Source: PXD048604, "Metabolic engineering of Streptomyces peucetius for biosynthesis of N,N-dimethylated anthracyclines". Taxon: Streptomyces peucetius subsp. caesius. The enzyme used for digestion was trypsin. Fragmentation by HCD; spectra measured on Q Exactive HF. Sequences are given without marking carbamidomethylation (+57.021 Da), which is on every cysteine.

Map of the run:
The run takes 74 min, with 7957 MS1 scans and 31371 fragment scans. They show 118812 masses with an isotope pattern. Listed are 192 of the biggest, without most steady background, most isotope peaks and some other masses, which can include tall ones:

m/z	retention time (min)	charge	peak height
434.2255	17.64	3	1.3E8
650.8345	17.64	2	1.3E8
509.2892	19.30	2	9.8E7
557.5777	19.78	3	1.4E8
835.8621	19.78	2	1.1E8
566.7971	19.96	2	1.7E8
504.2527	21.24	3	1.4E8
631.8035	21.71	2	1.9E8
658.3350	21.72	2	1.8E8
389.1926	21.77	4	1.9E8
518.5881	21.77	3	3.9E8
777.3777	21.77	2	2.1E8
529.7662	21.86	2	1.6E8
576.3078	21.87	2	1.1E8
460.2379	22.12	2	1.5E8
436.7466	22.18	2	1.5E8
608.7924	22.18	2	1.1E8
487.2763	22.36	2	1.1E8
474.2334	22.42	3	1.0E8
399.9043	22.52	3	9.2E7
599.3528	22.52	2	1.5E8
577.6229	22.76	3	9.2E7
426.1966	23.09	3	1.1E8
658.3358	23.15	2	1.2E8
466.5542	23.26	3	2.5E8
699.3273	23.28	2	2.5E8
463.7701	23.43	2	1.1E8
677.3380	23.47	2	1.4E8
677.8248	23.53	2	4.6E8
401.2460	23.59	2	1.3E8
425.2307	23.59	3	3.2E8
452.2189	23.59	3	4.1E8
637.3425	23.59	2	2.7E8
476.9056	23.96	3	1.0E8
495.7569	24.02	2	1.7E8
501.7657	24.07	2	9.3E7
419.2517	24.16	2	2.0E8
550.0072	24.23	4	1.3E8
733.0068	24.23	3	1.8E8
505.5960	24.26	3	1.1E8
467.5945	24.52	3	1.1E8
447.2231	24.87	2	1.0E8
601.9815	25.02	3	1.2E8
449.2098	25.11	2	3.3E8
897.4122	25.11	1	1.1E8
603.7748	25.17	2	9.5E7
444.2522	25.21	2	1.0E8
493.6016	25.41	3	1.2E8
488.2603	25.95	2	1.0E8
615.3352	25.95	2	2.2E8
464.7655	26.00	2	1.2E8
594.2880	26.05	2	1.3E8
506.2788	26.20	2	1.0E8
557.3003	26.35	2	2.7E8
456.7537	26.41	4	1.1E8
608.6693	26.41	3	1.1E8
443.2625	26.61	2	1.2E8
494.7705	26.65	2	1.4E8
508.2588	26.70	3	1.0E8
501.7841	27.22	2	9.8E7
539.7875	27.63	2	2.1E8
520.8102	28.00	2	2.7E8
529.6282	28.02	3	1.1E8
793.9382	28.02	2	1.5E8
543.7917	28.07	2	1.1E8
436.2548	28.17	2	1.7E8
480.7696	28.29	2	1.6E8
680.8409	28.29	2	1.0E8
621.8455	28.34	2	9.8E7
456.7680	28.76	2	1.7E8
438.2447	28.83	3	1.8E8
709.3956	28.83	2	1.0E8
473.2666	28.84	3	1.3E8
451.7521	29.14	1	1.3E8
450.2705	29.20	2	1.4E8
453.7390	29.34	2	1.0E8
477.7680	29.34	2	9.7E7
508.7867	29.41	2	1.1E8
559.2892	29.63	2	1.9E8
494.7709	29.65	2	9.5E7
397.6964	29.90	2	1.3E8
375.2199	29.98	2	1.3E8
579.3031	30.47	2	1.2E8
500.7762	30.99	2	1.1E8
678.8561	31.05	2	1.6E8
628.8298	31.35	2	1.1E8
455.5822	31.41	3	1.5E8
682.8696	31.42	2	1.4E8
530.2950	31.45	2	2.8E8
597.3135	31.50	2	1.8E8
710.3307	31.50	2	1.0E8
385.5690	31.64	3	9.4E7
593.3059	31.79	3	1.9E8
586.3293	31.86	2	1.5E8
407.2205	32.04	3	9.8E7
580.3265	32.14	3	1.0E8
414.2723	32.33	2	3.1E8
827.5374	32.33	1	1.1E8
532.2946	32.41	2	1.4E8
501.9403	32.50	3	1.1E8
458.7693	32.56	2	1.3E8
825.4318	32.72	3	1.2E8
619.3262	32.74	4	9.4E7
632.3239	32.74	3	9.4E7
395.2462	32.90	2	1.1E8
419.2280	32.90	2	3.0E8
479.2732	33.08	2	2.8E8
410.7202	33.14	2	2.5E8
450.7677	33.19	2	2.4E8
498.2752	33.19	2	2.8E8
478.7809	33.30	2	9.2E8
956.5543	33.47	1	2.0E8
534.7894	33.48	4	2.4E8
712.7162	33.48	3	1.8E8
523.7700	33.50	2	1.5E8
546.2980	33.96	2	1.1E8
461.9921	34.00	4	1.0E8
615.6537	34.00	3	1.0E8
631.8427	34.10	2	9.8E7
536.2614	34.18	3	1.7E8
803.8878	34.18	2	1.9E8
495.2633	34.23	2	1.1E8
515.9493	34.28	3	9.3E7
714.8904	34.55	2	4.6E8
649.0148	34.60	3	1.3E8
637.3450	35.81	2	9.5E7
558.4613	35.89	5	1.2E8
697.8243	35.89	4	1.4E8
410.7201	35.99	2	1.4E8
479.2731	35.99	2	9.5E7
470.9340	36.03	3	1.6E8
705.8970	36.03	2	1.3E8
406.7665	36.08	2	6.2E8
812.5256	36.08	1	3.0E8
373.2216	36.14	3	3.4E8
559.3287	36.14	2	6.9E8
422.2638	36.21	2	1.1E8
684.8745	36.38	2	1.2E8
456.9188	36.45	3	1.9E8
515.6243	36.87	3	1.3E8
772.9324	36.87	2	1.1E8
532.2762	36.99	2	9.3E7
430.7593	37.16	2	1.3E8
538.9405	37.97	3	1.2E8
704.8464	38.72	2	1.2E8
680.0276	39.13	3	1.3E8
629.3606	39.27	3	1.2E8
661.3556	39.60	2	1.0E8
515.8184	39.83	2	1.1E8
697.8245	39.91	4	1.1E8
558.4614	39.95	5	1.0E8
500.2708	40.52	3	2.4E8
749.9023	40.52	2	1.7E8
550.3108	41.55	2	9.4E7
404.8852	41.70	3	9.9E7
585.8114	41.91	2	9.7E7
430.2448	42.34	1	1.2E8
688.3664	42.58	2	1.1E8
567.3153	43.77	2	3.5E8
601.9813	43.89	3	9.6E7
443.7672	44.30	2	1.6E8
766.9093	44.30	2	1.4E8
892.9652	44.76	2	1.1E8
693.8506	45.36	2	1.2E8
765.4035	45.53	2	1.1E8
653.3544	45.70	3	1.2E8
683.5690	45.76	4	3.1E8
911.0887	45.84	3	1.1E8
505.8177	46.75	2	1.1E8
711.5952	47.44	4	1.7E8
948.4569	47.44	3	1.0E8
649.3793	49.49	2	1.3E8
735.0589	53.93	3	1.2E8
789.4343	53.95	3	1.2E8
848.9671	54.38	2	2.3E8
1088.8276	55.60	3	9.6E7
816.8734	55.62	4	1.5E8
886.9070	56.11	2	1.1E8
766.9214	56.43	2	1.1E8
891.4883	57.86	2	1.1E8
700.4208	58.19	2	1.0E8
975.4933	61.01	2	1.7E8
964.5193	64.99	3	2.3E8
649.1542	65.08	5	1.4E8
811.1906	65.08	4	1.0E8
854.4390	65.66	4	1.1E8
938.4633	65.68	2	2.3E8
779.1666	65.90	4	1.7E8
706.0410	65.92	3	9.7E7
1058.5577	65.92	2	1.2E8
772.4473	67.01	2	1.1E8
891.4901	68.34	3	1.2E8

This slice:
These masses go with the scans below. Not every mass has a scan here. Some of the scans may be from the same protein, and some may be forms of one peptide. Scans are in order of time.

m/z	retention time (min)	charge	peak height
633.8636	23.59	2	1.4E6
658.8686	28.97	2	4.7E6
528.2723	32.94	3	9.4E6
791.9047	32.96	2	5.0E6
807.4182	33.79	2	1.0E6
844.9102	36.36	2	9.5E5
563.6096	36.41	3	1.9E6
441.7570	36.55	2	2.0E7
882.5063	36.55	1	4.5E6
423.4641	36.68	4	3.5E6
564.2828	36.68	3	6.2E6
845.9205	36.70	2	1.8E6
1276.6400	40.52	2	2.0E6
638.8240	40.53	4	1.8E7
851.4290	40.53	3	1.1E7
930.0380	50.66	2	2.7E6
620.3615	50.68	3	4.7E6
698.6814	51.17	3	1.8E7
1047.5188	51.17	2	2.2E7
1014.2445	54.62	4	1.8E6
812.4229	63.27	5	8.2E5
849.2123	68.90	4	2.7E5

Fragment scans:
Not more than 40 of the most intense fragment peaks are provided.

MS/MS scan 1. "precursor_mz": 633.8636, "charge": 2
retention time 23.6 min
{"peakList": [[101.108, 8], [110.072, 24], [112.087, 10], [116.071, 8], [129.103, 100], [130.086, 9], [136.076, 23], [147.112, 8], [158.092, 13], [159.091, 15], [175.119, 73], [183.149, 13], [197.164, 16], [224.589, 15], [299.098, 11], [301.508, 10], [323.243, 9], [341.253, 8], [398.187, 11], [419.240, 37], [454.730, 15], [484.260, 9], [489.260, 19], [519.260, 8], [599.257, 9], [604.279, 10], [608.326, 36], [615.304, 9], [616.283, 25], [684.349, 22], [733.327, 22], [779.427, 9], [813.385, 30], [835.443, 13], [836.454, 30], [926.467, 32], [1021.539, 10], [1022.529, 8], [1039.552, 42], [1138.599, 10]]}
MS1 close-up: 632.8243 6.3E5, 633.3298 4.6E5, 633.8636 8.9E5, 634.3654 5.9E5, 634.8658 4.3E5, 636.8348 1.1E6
Ranking:
1. KVLLEAEATHR (very strong)
Protein: Dihydropyrimidinase (hydA, A0ABY6IEL8)
Fragment matches:
175.119 → y1+ +R
484.260 → y4+ +ATH
684.349 → y6+ +AE
813.385 → y7+ +E
926.467 → y8+ +L
1039.552 → y9+ +L
1138.599 → y10+ +V
341.253 → b3+ +KVL
158.092 → y1-NH3+
398.187 → y7-H2O++
454.730 → y8-H2O++
1021.539 → y9-H2O+
1022.529 → y9-NH3+
323.243 → b3-H2O+
419.240 → b8-NH3++
101.108 → a1+
110.072 → Imm-H
112.087 → Imm-R-NH3

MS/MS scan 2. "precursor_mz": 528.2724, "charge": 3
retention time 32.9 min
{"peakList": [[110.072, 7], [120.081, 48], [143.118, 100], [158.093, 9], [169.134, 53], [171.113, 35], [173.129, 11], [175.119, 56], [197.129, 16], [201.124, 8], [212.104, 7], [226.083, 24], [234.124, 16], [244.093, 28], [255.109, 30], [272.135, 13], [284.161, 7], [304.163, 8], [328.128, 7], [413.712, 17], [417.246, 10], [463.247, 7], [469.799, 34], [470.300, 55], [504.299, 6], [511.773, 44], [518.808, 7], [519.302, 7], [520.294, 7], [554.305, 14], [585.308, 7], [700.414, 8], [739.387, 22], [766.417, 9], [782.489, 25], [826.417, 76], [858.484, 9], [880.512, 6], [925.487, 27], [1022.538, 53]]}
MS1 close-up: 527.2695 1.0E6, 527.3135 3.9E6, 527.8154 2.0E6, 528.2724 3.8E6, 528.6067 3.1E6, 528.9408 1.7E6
Ranking:
1. AVENFPVSGQHLER (very strong)
Fragment matches:
175.119 → y1+ +R
304.163 → y2+ +E
417.246 → y3+ +L
554.305 → y4+ +H
739.387 → y6+ +GQ
826.417 → y7+ +S
413.712 → y7++
925.487 → y8+ +V
463.247 → y8++
1022.538 → y9+ +P
511.773 → y9++
585.308 → y10++ +F
171.113 → b2+ +AV
158.093 → y1-NH3+
143.118 → a2+
169.134 → internal-PV-CO
197.129 → internal-PV
226.083 → internal-EN-H2O
244.093 → internal-EN
284.161 → internal-PVS
110.072 → Imm-H
120.081 → Imm-F

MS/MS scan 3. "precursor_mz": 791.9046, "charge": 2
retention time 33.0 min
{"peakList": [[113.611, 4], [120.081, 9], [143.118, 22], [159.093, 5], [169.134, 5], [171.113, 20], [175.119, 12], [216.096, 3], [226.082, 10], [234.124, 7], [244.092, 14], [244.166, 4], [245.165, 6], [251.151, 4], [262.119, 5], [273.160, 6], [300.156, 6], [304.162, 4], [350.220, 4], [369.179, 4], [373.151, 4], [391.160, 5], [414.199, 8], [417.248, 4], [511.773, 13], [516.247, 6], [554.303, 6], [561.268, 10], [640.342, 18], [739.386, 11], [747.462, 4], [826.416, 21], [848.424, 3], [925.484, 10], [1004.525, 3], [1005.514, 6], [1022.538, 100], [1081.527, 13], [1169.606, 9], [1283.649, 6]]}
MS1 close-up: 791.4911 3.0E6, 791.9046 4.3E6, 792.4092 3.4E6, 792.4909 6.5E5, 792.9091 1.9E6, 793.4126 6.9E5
Same neutral mass as scan 2, at another charge and at about the same time. The peaks in common include that scan's y2+, y3+, y4+, y6+, y7+, y8+, y9+ and y9++.
Ranking:
1. AVENFPVSGQHLER (very strong)
Fragment matches:
175.119 → y1+ +R
304.162 → y2+ +E
417.248 → y3+ +L
554.303 → y4+ +H
739.386 → y6+ +GQ
826.416 → y7+ +S
925.484 → y8+ +V
1022.538 → y9+ +P
511.773 → y9++
1169.606 → y10+ +F
1283.649 → y11+ +N
171.113 → b2+ +AV
300.156 → b3+ +E
414.199 → b4+ +N
561.268 → b5+ +F
1004.525 → y9-H2O+
1005.514 → y9-NH3+
143.118 → a2+
216.096 → internal-EN-CO
226.082 → internal-EN-H2O
234.124 → internal-NF-CO
244.092 → internal-EN
251.151 → internal-HL
262.119 → internal-NF
373.151 → internal-ENF-H2O
391.160 → internal-ENF
120.081 → Imm-F

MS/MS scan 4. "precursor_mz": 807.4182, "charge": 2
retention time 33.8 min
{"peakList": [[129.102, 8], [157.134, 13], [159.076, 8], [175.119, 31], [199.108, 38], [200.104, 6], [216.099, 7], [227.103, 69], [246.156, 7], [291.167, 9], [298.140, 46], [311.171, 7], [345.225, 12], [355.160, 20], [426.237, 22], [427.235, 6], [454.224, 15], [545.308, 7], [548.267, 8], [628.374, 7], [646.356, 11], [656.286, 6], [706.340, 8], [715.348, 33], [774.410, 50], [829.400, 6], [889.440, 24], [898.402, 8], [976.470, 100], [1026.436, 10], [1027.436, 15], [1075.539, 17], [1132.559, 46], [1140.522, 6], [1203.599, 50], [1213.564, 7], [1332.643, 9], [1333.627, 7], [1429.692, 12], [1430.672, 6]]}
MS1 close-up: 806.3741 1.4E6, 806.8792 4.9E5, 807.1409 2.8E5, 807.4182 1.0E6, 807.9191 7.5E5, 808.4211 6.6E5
Ranking:
1. ALPEAGVSDGATAEVAR (strong)
Fragment matches:
175.119 → y1+ +R
246.156 → y2+ +A
345.225 → y3+ +V
545.308 → y5+ +AE
646.356 → y6+ +T
774.410 → y8+ +GA
889.440 → y9+ +D
976.470 → y10+ +S
1075.539 → y11+ +V
1132.559 → y12+ +G
1203.599 → y13+ +A
1332.643 → y14+ +E
1429.692 → y15+ +P
715.348 → y15++
706.340 → y15-H2O++
157.134 → a2+
199.108 → internal-PE-CO
227.103 → internal-PE
298.140 → internal-PEA
355.160 → internal-PEAG

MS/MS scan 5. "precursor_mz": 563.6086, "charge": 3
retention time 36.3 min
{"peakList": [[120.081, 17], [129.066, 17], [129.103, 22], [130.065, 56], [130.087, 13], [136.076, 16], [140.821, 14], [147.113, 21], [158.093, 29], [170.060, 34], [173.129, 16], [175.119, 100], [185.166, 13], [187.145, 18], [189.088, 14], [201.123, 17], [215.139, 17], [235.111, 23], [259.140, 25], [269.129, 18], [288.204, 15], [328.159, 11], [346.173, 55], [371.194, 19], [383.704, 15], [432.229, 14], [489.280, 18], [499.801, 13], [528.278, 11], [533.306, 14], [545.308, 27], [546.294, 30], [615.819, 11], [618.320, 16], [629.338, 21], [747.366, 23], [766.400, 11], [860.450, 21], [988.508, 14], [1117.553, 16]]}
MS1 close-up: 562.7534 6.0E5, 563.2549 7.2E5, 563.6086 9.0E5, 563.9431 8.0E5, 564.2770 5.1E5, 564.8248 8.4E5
Ranking:
1. GANDTLEQLEEARDK (very strong)
Protein: Superoxide dismutase (OGH68_11990, A0ABY6I5M7)
Fragment matches:
147.113 → y1+ +K
489.280 → y4+ +ARD
618.320 → y5+ +E
747.366 → y6+ +E
860.450 → y7+ +L
988.508 → y8+ +Q
1117.553 → y9+ +E
615.819 → y10++ +L
129.066 → b2+ +GA
129.103 → y1-H2O+
130.087 → y1-NH3+

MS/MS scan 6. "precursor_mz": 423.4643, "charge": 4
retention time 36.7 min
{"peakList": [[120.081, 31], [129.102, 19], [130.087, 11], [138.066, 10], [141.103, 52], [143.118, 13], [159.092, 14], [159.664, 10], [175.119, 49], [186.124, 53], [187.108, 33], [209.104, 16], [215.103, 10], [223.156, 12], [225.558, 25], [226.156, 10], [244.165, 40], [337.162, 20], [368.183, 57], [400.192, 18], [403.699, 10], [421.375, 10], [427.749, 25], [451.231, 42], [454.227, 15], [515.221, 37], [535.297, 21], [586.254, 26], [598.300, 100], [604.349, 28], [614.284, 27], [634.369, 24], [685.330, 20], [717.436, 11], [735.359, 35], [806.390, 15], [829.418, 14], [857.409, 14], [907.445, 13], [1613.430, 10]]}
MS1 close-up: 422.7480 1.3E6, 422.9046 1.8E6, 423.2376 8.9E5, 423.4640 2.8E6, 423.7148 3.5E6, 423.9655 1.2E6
Ranking:
1. VDRQDAVTAHFFER (very strong)
Fragment matches:
175.119 → y1+ +R
451.231 → y3+ +FE
598.300 → y4+ +F
735.359 → y5+ +H
368.183 → y5++
806.390 → y6+ +A
403.699 → y6++
907.445 → y7+ +T
454.227 → y7++
215.103 → b2+ +VD
614.284 → b5+ +RQD
685.330 → b6+ +A
187.108 → a2+
209.104 → internal-AH
400.192 → internal-DRQ
515.221 → internal-DRQD
120.081 → Imm-F

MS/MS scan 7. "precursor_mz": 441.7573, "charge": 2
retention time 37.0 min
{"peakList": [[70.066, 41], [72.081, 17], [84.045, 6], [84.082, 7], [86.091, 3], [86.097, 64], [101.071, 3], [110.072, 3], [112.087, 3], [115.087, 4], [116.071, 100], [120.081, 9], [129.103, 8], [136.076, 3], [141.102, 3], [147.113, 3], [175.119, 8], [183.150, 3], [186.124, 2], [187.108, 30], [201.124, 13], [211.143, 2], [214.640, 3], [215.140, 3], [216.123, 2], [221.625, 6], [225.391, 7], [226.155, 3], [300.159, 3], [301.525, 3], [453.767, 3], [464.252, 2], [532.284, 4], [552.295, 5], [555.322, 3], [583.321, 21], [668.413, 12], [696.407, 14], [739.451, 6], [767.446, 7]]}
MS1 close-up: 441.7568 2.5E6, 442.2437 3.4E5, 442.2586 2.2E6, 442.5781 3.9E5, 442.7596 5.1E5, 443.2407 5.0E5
Ranking:
1. DRTPLIAP (strong)
Protein: Superoxide dismutase (OGH68_11990, A0ABY6I5M7)
Fragment matches:
116.071 → y1+ +P
187.108 → y2+ +A
583.321 → b5+
696.407 → b6+ +I
767.446 → b7+ +A
668.413 → a6+
739.451 → a7+
183.150 → internal-PL-CO
211.143 → internal-PL
70.066 → Imm-P
86.097 → Imm-L/I
112.087 → Imm-R-NH3

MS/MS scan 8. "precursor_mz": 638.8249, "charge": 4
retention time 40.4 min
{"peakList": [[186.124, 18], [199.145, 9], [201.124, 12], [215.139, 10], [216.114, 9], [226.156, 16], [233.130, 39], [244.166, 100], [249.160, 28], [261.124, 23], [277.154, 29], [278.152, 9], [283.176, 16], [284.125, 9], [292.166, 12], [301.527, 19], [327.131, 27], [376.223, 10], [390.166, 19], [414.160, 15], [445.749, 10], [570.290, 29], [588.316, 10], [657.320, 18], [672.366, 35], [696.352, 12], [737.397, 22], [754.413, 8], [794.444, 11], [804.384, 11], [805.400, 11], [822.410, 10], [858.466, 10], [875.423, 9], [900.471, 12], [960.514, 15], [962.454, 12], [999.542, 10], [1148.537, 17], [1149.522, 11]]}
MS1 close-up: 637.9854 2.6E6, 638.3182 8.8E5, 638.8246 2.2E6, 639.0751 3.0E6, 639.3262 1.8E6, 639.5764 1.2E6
Ranking:
1. GKTVTVGEPYEPGKFSAFSPNDPK (strong)
Fragment matches:
244.166 → y2+ +PK
570.290 → y5+ +PND
657.320 → y6+ +S
804.384 → y7+ +F
875.423 → y8+ +A
962.454 → y9+ +S
696.352 → y13++
186.124 → b2+ +GK
226.156 → y2-H2O+
754.413 → b8-H2O+
283.176 → internal-PGK
284.125 → internal-GEP
327.131 → internal-PND
390.166 → internal-EPY
414.160 → internal-SPND
588.316 → internal-PGKFSA

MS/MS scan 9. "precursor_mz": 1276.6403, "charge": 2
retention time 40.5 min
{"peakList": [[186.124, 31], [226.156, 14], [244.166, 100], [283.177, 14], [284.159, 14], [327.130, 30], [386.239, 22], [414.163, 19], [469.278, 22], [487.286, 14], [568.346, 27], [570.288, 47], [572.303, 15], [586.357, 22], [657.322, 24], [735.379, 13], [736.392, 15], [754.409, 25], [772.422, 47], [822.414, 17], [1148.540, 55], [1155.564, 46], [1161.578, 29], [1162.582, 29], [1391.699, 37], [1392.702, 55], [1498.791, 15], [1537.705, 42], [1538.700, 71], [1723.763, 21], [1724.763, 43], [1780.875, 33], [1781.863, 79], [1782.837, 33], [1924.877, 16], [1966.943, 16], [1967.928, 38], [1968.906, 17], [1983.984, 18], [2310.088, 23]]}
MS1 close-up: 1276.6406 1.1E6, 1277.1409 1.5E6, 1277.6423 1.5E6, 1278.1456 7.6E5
Same neutral mass as scan 8, at another charge and at about the same time. Recurring here: scan 8's b2+, y2+, y5+ and y6+.
Ranking:
1. GKTVTVGEPYEPGKFSAFSPNDPK (strong)
Fragment matches:
244.166 → y2+ +PK
570.288 → y5+ +PND
657.322 → y6+ +S
1391.699 → y13+
1780.875 → y16+ +PYE
1966.943 → y18+ +GE
186.124 → b2+ +GK
386.239 → b4+ +TV
487.286 → b5+ +T
586.357 → b6+ +V
772.422 → b8+ +GE
1161.578 → b11+ +PYE
226.156 → y2-H2O+
469.278 → b5-H2O+
568.346 → b6-H2O+
754.409 → b8-H2O+
283.177 → internal-PGK
327.130 → internal-PND
414.163 → internal-SPND
1162.582 → b11+ isotope
1392.702 → y13+ isotope

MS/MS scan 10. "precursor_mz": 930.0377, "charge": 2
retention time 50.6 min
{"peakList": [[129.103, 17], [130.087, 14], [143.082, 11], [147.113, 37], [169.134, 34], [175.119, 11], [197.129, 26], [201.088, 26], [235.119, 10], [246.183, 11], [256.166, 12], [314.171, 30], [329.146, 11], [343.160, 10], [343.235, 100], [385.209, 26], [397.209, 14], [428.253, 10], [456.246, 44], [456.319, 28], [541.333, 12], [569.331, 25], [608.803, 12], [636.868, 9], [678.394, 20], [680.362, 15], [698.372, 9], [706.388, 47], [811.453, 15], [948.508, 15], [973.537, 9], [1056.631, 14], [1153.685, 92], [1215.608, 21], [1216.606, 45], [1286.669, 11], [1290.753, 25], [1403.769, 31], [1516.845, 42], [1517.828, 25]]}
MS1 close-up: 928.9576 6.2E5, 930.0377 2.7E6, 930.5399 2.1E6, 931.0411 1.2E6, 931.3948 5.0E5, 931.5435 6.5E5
Ranking:
1. AELAALHPGIETTVLPVK (very strong)
Fragment matches:
147.113 → y1+ +K
246.183 → y2+ +V
343.235 → y3+ +P
456.319 → y4+ +L
1056.631 → y10+
1153.685 → y11+ +P
1290.753 → y12+ +H
201.088 → b2+ +AE
314.171 → b3+ +L
385.209 → b4+ +A
456.246 → b5+ +A
569.331 → b6+ +L
706.388 → b7+ +H
1516.845 → b15+
129.103 → y1-H2O+
130.087 → y1-NH3+
636.868 → y12-H2O++
1286.669 → b13-H2O+
428.253 → a5+
541.333 → a6+
678.394 → a7+
143.082 → internal-AA
169.134 → internal-PV-CO
197.129 → internal-PV
235.119 → internal-HP
256.166 → internal-LAA
397.209 → internal-PGIE

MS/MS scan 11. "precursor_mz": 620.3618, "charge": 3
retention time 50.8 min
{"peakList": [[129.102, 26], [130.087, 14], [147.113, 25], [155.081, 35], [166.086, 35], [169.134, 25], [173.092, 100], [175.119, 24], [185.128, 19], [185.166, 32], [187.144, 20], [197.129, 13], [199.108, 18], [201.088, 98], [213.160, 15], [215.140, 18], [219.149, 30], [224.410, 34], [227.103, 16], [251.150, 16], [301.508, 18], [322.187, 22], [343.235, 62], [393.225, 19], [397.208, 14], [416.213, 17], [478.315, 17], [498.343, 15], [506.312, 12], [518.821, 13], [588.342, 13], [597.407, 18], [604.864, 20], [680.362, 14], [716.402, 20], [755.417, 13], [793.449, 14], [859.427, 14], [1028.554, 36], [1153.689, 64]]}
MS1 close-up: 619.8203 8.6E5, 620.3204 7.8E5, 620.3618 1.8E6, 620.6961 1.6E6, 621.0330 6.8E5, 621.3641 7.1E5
The same neutral mass as scan 10, at another charge and at about the same time. Recurring here: scan 10's b2+, y1+, y3+ and y11+.
Ranking:
1. AELAALHPGIETTVLPVK (weak)
Fragment matches:
147.113 → y1+ +K
343.235 → y3+ +PV
1153.689 → y11+
201.088 → b2+ +AE
129.102 → y1-H2O+
130.087 → y1-NH3+
393.225 → b8-H2O++
173.092 → a2+
322.187 → internal-ALH
397.208 → internal-PGIE

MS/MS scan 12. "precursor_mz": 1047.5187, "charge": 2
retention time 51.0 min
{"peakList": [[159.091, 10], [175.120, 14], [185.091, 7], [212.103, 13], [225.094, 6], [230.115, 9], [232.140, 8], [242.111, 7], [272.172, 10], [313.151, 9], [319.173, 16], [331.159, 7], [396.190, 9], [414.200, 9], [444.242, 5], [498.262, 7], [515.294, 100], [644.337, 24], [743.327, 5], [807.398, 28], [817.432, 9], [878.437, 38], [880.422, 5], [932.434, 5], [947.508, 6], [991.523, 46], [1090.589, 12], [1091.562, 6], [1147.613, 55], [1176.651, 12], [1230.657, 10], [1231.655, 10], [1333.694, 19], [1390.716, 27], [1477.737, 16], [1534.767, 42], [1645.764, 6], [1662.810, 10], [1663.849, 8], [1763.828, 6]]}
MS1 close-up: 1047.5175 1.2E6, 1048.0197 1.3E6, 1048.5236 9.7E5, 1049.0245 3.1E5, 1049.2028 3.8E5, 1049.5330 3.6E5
Ranking:
1. ASATTQGSGWGVLAYEPVSGR (very strong)
Protein: Superoxide dismutase (OGH68_11990, A0ABY6I5M7)
Fragment matches:
175.120 → y1+ +R
232.140 → y2+ +G
319.173 → y3+ +S
515.294 → y5+ +PV
644.337 → y6+ +E
807.398 → y7+ +Y
878.437 → y8+ +A
991.523 → y9+ +L
1090.589 → y10+ +V
1147.613 → y11+ +G
1333.694 → y12+ +W
1390.716 → y13+ +G
1477.737 → y14+ +S
1534.767 → y15+ +G
1662.810 → y16+ +Q
230.115 → b3+ +ASA
331.159 → b4+ +T
498.262 → y5-NH3+
212.103 → b3-H2O+
313.151 → b4-H2O+
414.200 → b5-H2O+
743.327 → b9-H2O+
159.091 → Imm-W

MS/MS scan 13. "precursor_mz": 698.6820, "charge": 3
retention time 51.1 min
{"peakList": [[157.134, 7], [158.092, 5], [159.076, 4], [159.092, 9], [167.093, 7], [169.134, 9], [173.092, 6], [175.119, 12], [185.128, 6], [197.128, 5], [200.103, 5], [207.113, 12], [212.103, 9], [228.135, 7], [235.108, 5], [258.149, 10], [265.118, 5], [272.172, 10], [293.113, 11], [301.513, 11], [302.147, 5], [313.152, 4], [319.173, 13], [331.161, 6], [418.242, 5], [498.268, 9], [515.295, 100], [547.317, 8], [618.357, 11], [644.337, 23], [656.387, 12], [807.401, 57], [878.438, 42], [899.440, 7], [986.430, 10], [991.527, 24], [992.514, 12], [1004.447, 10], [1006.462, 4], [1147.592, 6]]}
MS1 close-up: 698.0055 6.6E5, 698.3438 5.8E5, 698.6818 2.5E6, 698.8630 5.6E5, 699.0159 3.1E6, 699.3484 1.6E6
Same neutral mass as scan 12, at another charge and at about the same time. The peaks in common include scan 12's b4+, y1+, y3+, y5+, y6+, y7+, y8+ and y9+.
Ranking:
1. ASATTQGSGWGVLAYEPVSGR (very strong)
Protein: Superoxide dismutase (OGH68_11990, A0ABY6I5M7)
Fragment matches:
175.119 → y1+ +R
319.173 → y3+ +SG
418.242 → y4+ +V
515.295 → y5+ +P
258.149 → y5++
644.337 → y6+ +E
807.401 → y7+ +Y
878.438 → y8+ +A
991.527 → y9+ +L
159.076 → b2+ +AS
331.161 → b4+ +AT
1004.447 → b11+
158.092 → y1-NH3+
302.147 → y3-NH3+
498.268 → y5-NH3+
212.103 → b3-H2O+
313.152 → b4-H2O+
986.430 → b11-H2O+
157.134 → internal-LA-CO
169.134 → internal-PV-CO
173.092 → internal-AT
185.128 → internal-LA
197.128 → internal-PV
207.113 → internal-AY-CO
235.108 → internal-AY
265.118 → internal-YE-CO
293.113 → internal-YE
159.092 → Imm-W

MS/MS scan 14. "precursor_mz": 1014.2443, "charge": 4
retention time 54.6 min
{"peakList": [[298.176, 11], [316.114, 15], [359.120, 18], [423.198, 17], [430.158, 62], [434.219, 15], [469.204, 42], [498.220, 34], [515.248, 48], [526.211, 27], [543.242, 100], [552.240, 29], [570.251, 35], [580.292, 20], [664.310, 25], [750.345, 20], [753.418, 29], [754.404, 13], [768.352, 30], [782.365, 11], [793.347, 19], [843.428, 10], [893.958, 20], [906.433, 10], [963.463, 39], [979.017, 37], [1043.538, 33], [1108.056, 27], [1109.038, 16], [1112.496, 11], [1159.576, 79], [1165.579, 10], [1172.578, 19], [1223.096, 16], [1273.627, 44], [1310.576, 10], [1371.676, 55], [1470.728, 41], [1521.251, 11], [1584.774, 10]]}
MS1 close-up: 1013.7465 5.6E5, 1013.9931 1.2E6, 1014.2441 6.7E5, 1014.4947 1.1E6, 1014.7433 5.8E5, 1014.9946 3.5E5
Ranking:
1. ADENIPAAGGDTPTPVTTEEEGLTQRIEPVGLETEMQR as its M+2 isotope (very strong)
Fragment matches:
434.219 → y3+ +MQR
664.310 → y5+ +TE
793.347 → y6+ +E
906.433 → y7+ +L
963.463 → y8+ +G
1159.576 → y10+ +PV
580.292 → y10++
843.428 → y14++
893.958 → y15++ +T
979.017 → y17++ +GL
1043.538 → y18++ +E
1108.056 → y19++ +E
1172.578 → y20++ +E
1223.096 → y21++ +T
1273.627 → y22++ +T
1371.676 → y24++ +PV
1470.728 → y26++ +PT
1521.251 → y27++ +T
316.114 → b3+ +ADE
430.158 → b4+ +N
543.242 → b5+ +I
782.365 → b8+ +PAA
1112.496 → b12+
1310.576 → b14+ +PT
526.211 → b5-NH3+
515.248 → a5+
298.176 → internal-TPV
359.120 → internal-DEN
469.204 → internal-PAAGGD

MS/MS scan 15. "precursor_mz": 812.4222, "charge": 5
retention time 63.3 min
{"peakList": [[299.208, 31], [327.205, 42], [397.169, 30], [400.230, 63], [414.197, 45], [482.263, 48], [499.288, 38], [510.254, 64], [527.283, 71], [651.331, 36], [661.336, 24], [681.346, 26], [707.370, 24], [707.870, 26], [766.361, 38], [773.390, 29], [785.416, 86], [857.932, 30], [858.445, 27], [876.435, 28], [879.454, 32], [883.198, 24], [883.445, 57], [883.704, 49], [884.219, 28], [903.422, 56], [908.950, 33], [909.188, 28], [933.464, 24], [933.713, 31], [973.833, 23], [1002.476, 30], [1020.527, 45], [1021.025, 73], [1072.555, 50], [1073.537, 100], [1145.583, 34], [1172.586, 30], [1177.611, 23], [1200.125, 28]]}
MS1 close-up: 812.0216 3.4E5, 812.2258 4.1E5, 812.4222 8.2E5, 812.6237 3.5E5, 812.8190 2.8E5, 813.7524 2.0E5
Ranking:
1. GIENIPSEGGALVVANHSGTLPLDGLMLQVAVHDNHPAGR as its M+2 isotope (moderate)
2. GIENIPSEGGALVVAN[Deamidated]HSGTLPLDGLMLQVAVHDNHPAGR as its M+1 isotope (very weak)
Deamidation and a 13C precursor both add about 1 Da.
Fragment matches, assuming the first:
400.230 → y4+
651.331 → y6+ +NH
766.361 → y7+ +D
903.422 → y8+ +H
1002.476 → y9+ +V
1073.537 → y10+ +A
1172.586 → y11+ +V
707.370 → y13++ +LQ
857.932 → y16++ +GLM
1020.527 → y19++ +PLD
414.197 → b4+
527.283 → b5+ +I
1200.125 → b25++
397.169 → b4-NH3+
510.254 → b5-NH3+
499.288 → a5+
707.870 → y13++ isotope
1021.025 → y19++ isotope

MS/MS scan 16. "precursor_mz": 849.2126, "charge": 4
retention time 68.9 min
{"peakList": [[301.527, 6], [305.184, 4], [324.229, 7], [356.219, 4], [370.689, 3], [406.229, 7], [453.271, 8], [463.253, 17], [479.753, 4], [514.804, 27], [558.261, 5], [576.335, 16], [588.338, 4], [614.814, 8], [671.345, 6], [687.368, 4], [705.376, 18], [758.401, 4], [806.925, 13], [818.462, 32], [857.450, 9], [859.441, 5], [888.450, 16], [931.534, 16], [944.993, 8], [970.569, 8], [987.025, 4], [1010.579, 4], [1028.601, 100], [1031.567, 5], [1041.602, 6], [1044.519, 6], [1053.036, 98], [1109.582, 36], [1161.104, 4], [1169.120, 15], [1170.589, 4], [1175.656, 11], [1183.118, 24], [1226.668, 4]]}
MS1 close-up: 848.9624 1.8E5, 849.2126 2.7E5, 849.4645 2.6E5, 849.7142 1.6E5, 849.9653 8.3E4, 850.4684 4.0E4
Ranking:
1. RGENTISVTGNVLRDYLTDLFPILELGTSAK as its M+1 isotope (very strong)
Fragment matches:
305.184 → y3+ +SAK
406.229 → y4+ +T
463.253 → y5+ +G
576.335 → y6+ +L
705.376 → y7+ +E
818.462 → y8+ +L
931.534 → y9+ +I
1028.601 → y10+ +P
514.804 → y10++
1175.656 → y11+ +F
588.338 → y11++
558.261 → b5+
671.345 → b6+ +I
857.450 → b8+ +SV
479.753 → b9++ +T
614.814 → b12++ +GNV
806.925 → b15++ +LRD
888.450 → b16++ +Y
944.993 → b17++ +L
1053.036 → b19++ +TD
1109.582 → b20++ +L
1183.118 → b21++ +F
687.368 → y7-H2O+
1010.579 → y10-H2O+
370.689 → b7-H2O++
987.025 → b18-NH3++
1044.519 → b19-NH3++
324.229 → internal-PIL
356.219 → internal-ILE
453.271 → internal-PILE

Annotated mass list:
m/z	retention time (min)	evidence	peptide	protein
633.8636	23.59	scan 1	KVLLEAEATHR	hydA
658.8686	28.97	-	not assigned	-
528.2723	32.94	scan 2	AVENFPVSGQHLER	-
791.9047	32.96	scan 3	AVENFPVSGQHLER	-
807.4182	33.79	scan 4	ALPEAGVSDGATAEVAR	-
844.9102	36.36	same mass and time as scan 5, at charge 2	GANDTLEQLEEARDK	Superoxide dismutase (A0ABY6I5M7)
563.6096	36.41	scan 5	GANDTLEQLEEARDK	Superoxide dismutase (A0ABY6I5M7)
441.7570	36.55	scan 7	DRTPLIAP	Superoxide dismutase (A0ABY6I5M7)
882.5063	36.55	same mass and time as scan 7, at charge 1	DRTPLIAP	Superoxide dismutase (A0ABY6I5M7)
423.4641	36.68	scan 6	VDRQDAVTAHFFER	-
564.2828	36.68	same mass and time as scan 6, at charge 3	VDRQDAVTAHFFER	-
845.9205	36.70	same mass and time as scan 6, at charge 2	VDRQDAVTAHFFER	-
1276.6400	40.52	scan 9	GKTVTVGEPYEPGKFSAFSPNDPK	-
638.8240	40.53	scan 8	GKTVTVGEPYEPGKFSAFSPNDPK	-
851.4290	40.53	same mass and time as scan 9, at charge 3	GKTVTVGEPYEPGKFSAFSPNDPK	-
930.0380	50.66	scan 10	AELAALHPGIETTVLPVK	-
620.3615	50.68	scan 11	AELAALHPGIETTVLPVK (uncertain)	-
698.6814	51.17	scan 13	ASATTQGSGWGVLAYEPVSGR	Superoxide dismutase (A0ABY6I5M7)
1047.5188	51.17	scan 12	ASATTQGSGWGVLAYEPVSGR	Superoxide dismutase (A0ABY6I5M7)
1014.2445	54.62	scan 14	ADENIPAAGGDTPTPVTTEEEGLTQRIEPVGLETEMQR as its M+2 isotope	-
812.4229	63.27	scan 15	GIENIPSEGGALVVANHSGTLPLDGLMLQVAVHDNHPAGR as its M+2 isotope (uncertain)	-
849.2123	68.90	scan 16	RGENTISVTGNVLRDYLTDLFPILELGTSAK as its M+1 isotope	-

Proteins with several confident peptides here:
- Scans 5, 7, 12 and 13: 3 peptides of Superoxide dismutase (OGH68_11990, A0ABY6I5M7). These scans cover residues 39-53, 121-141 and 204-211 of its 211 residues.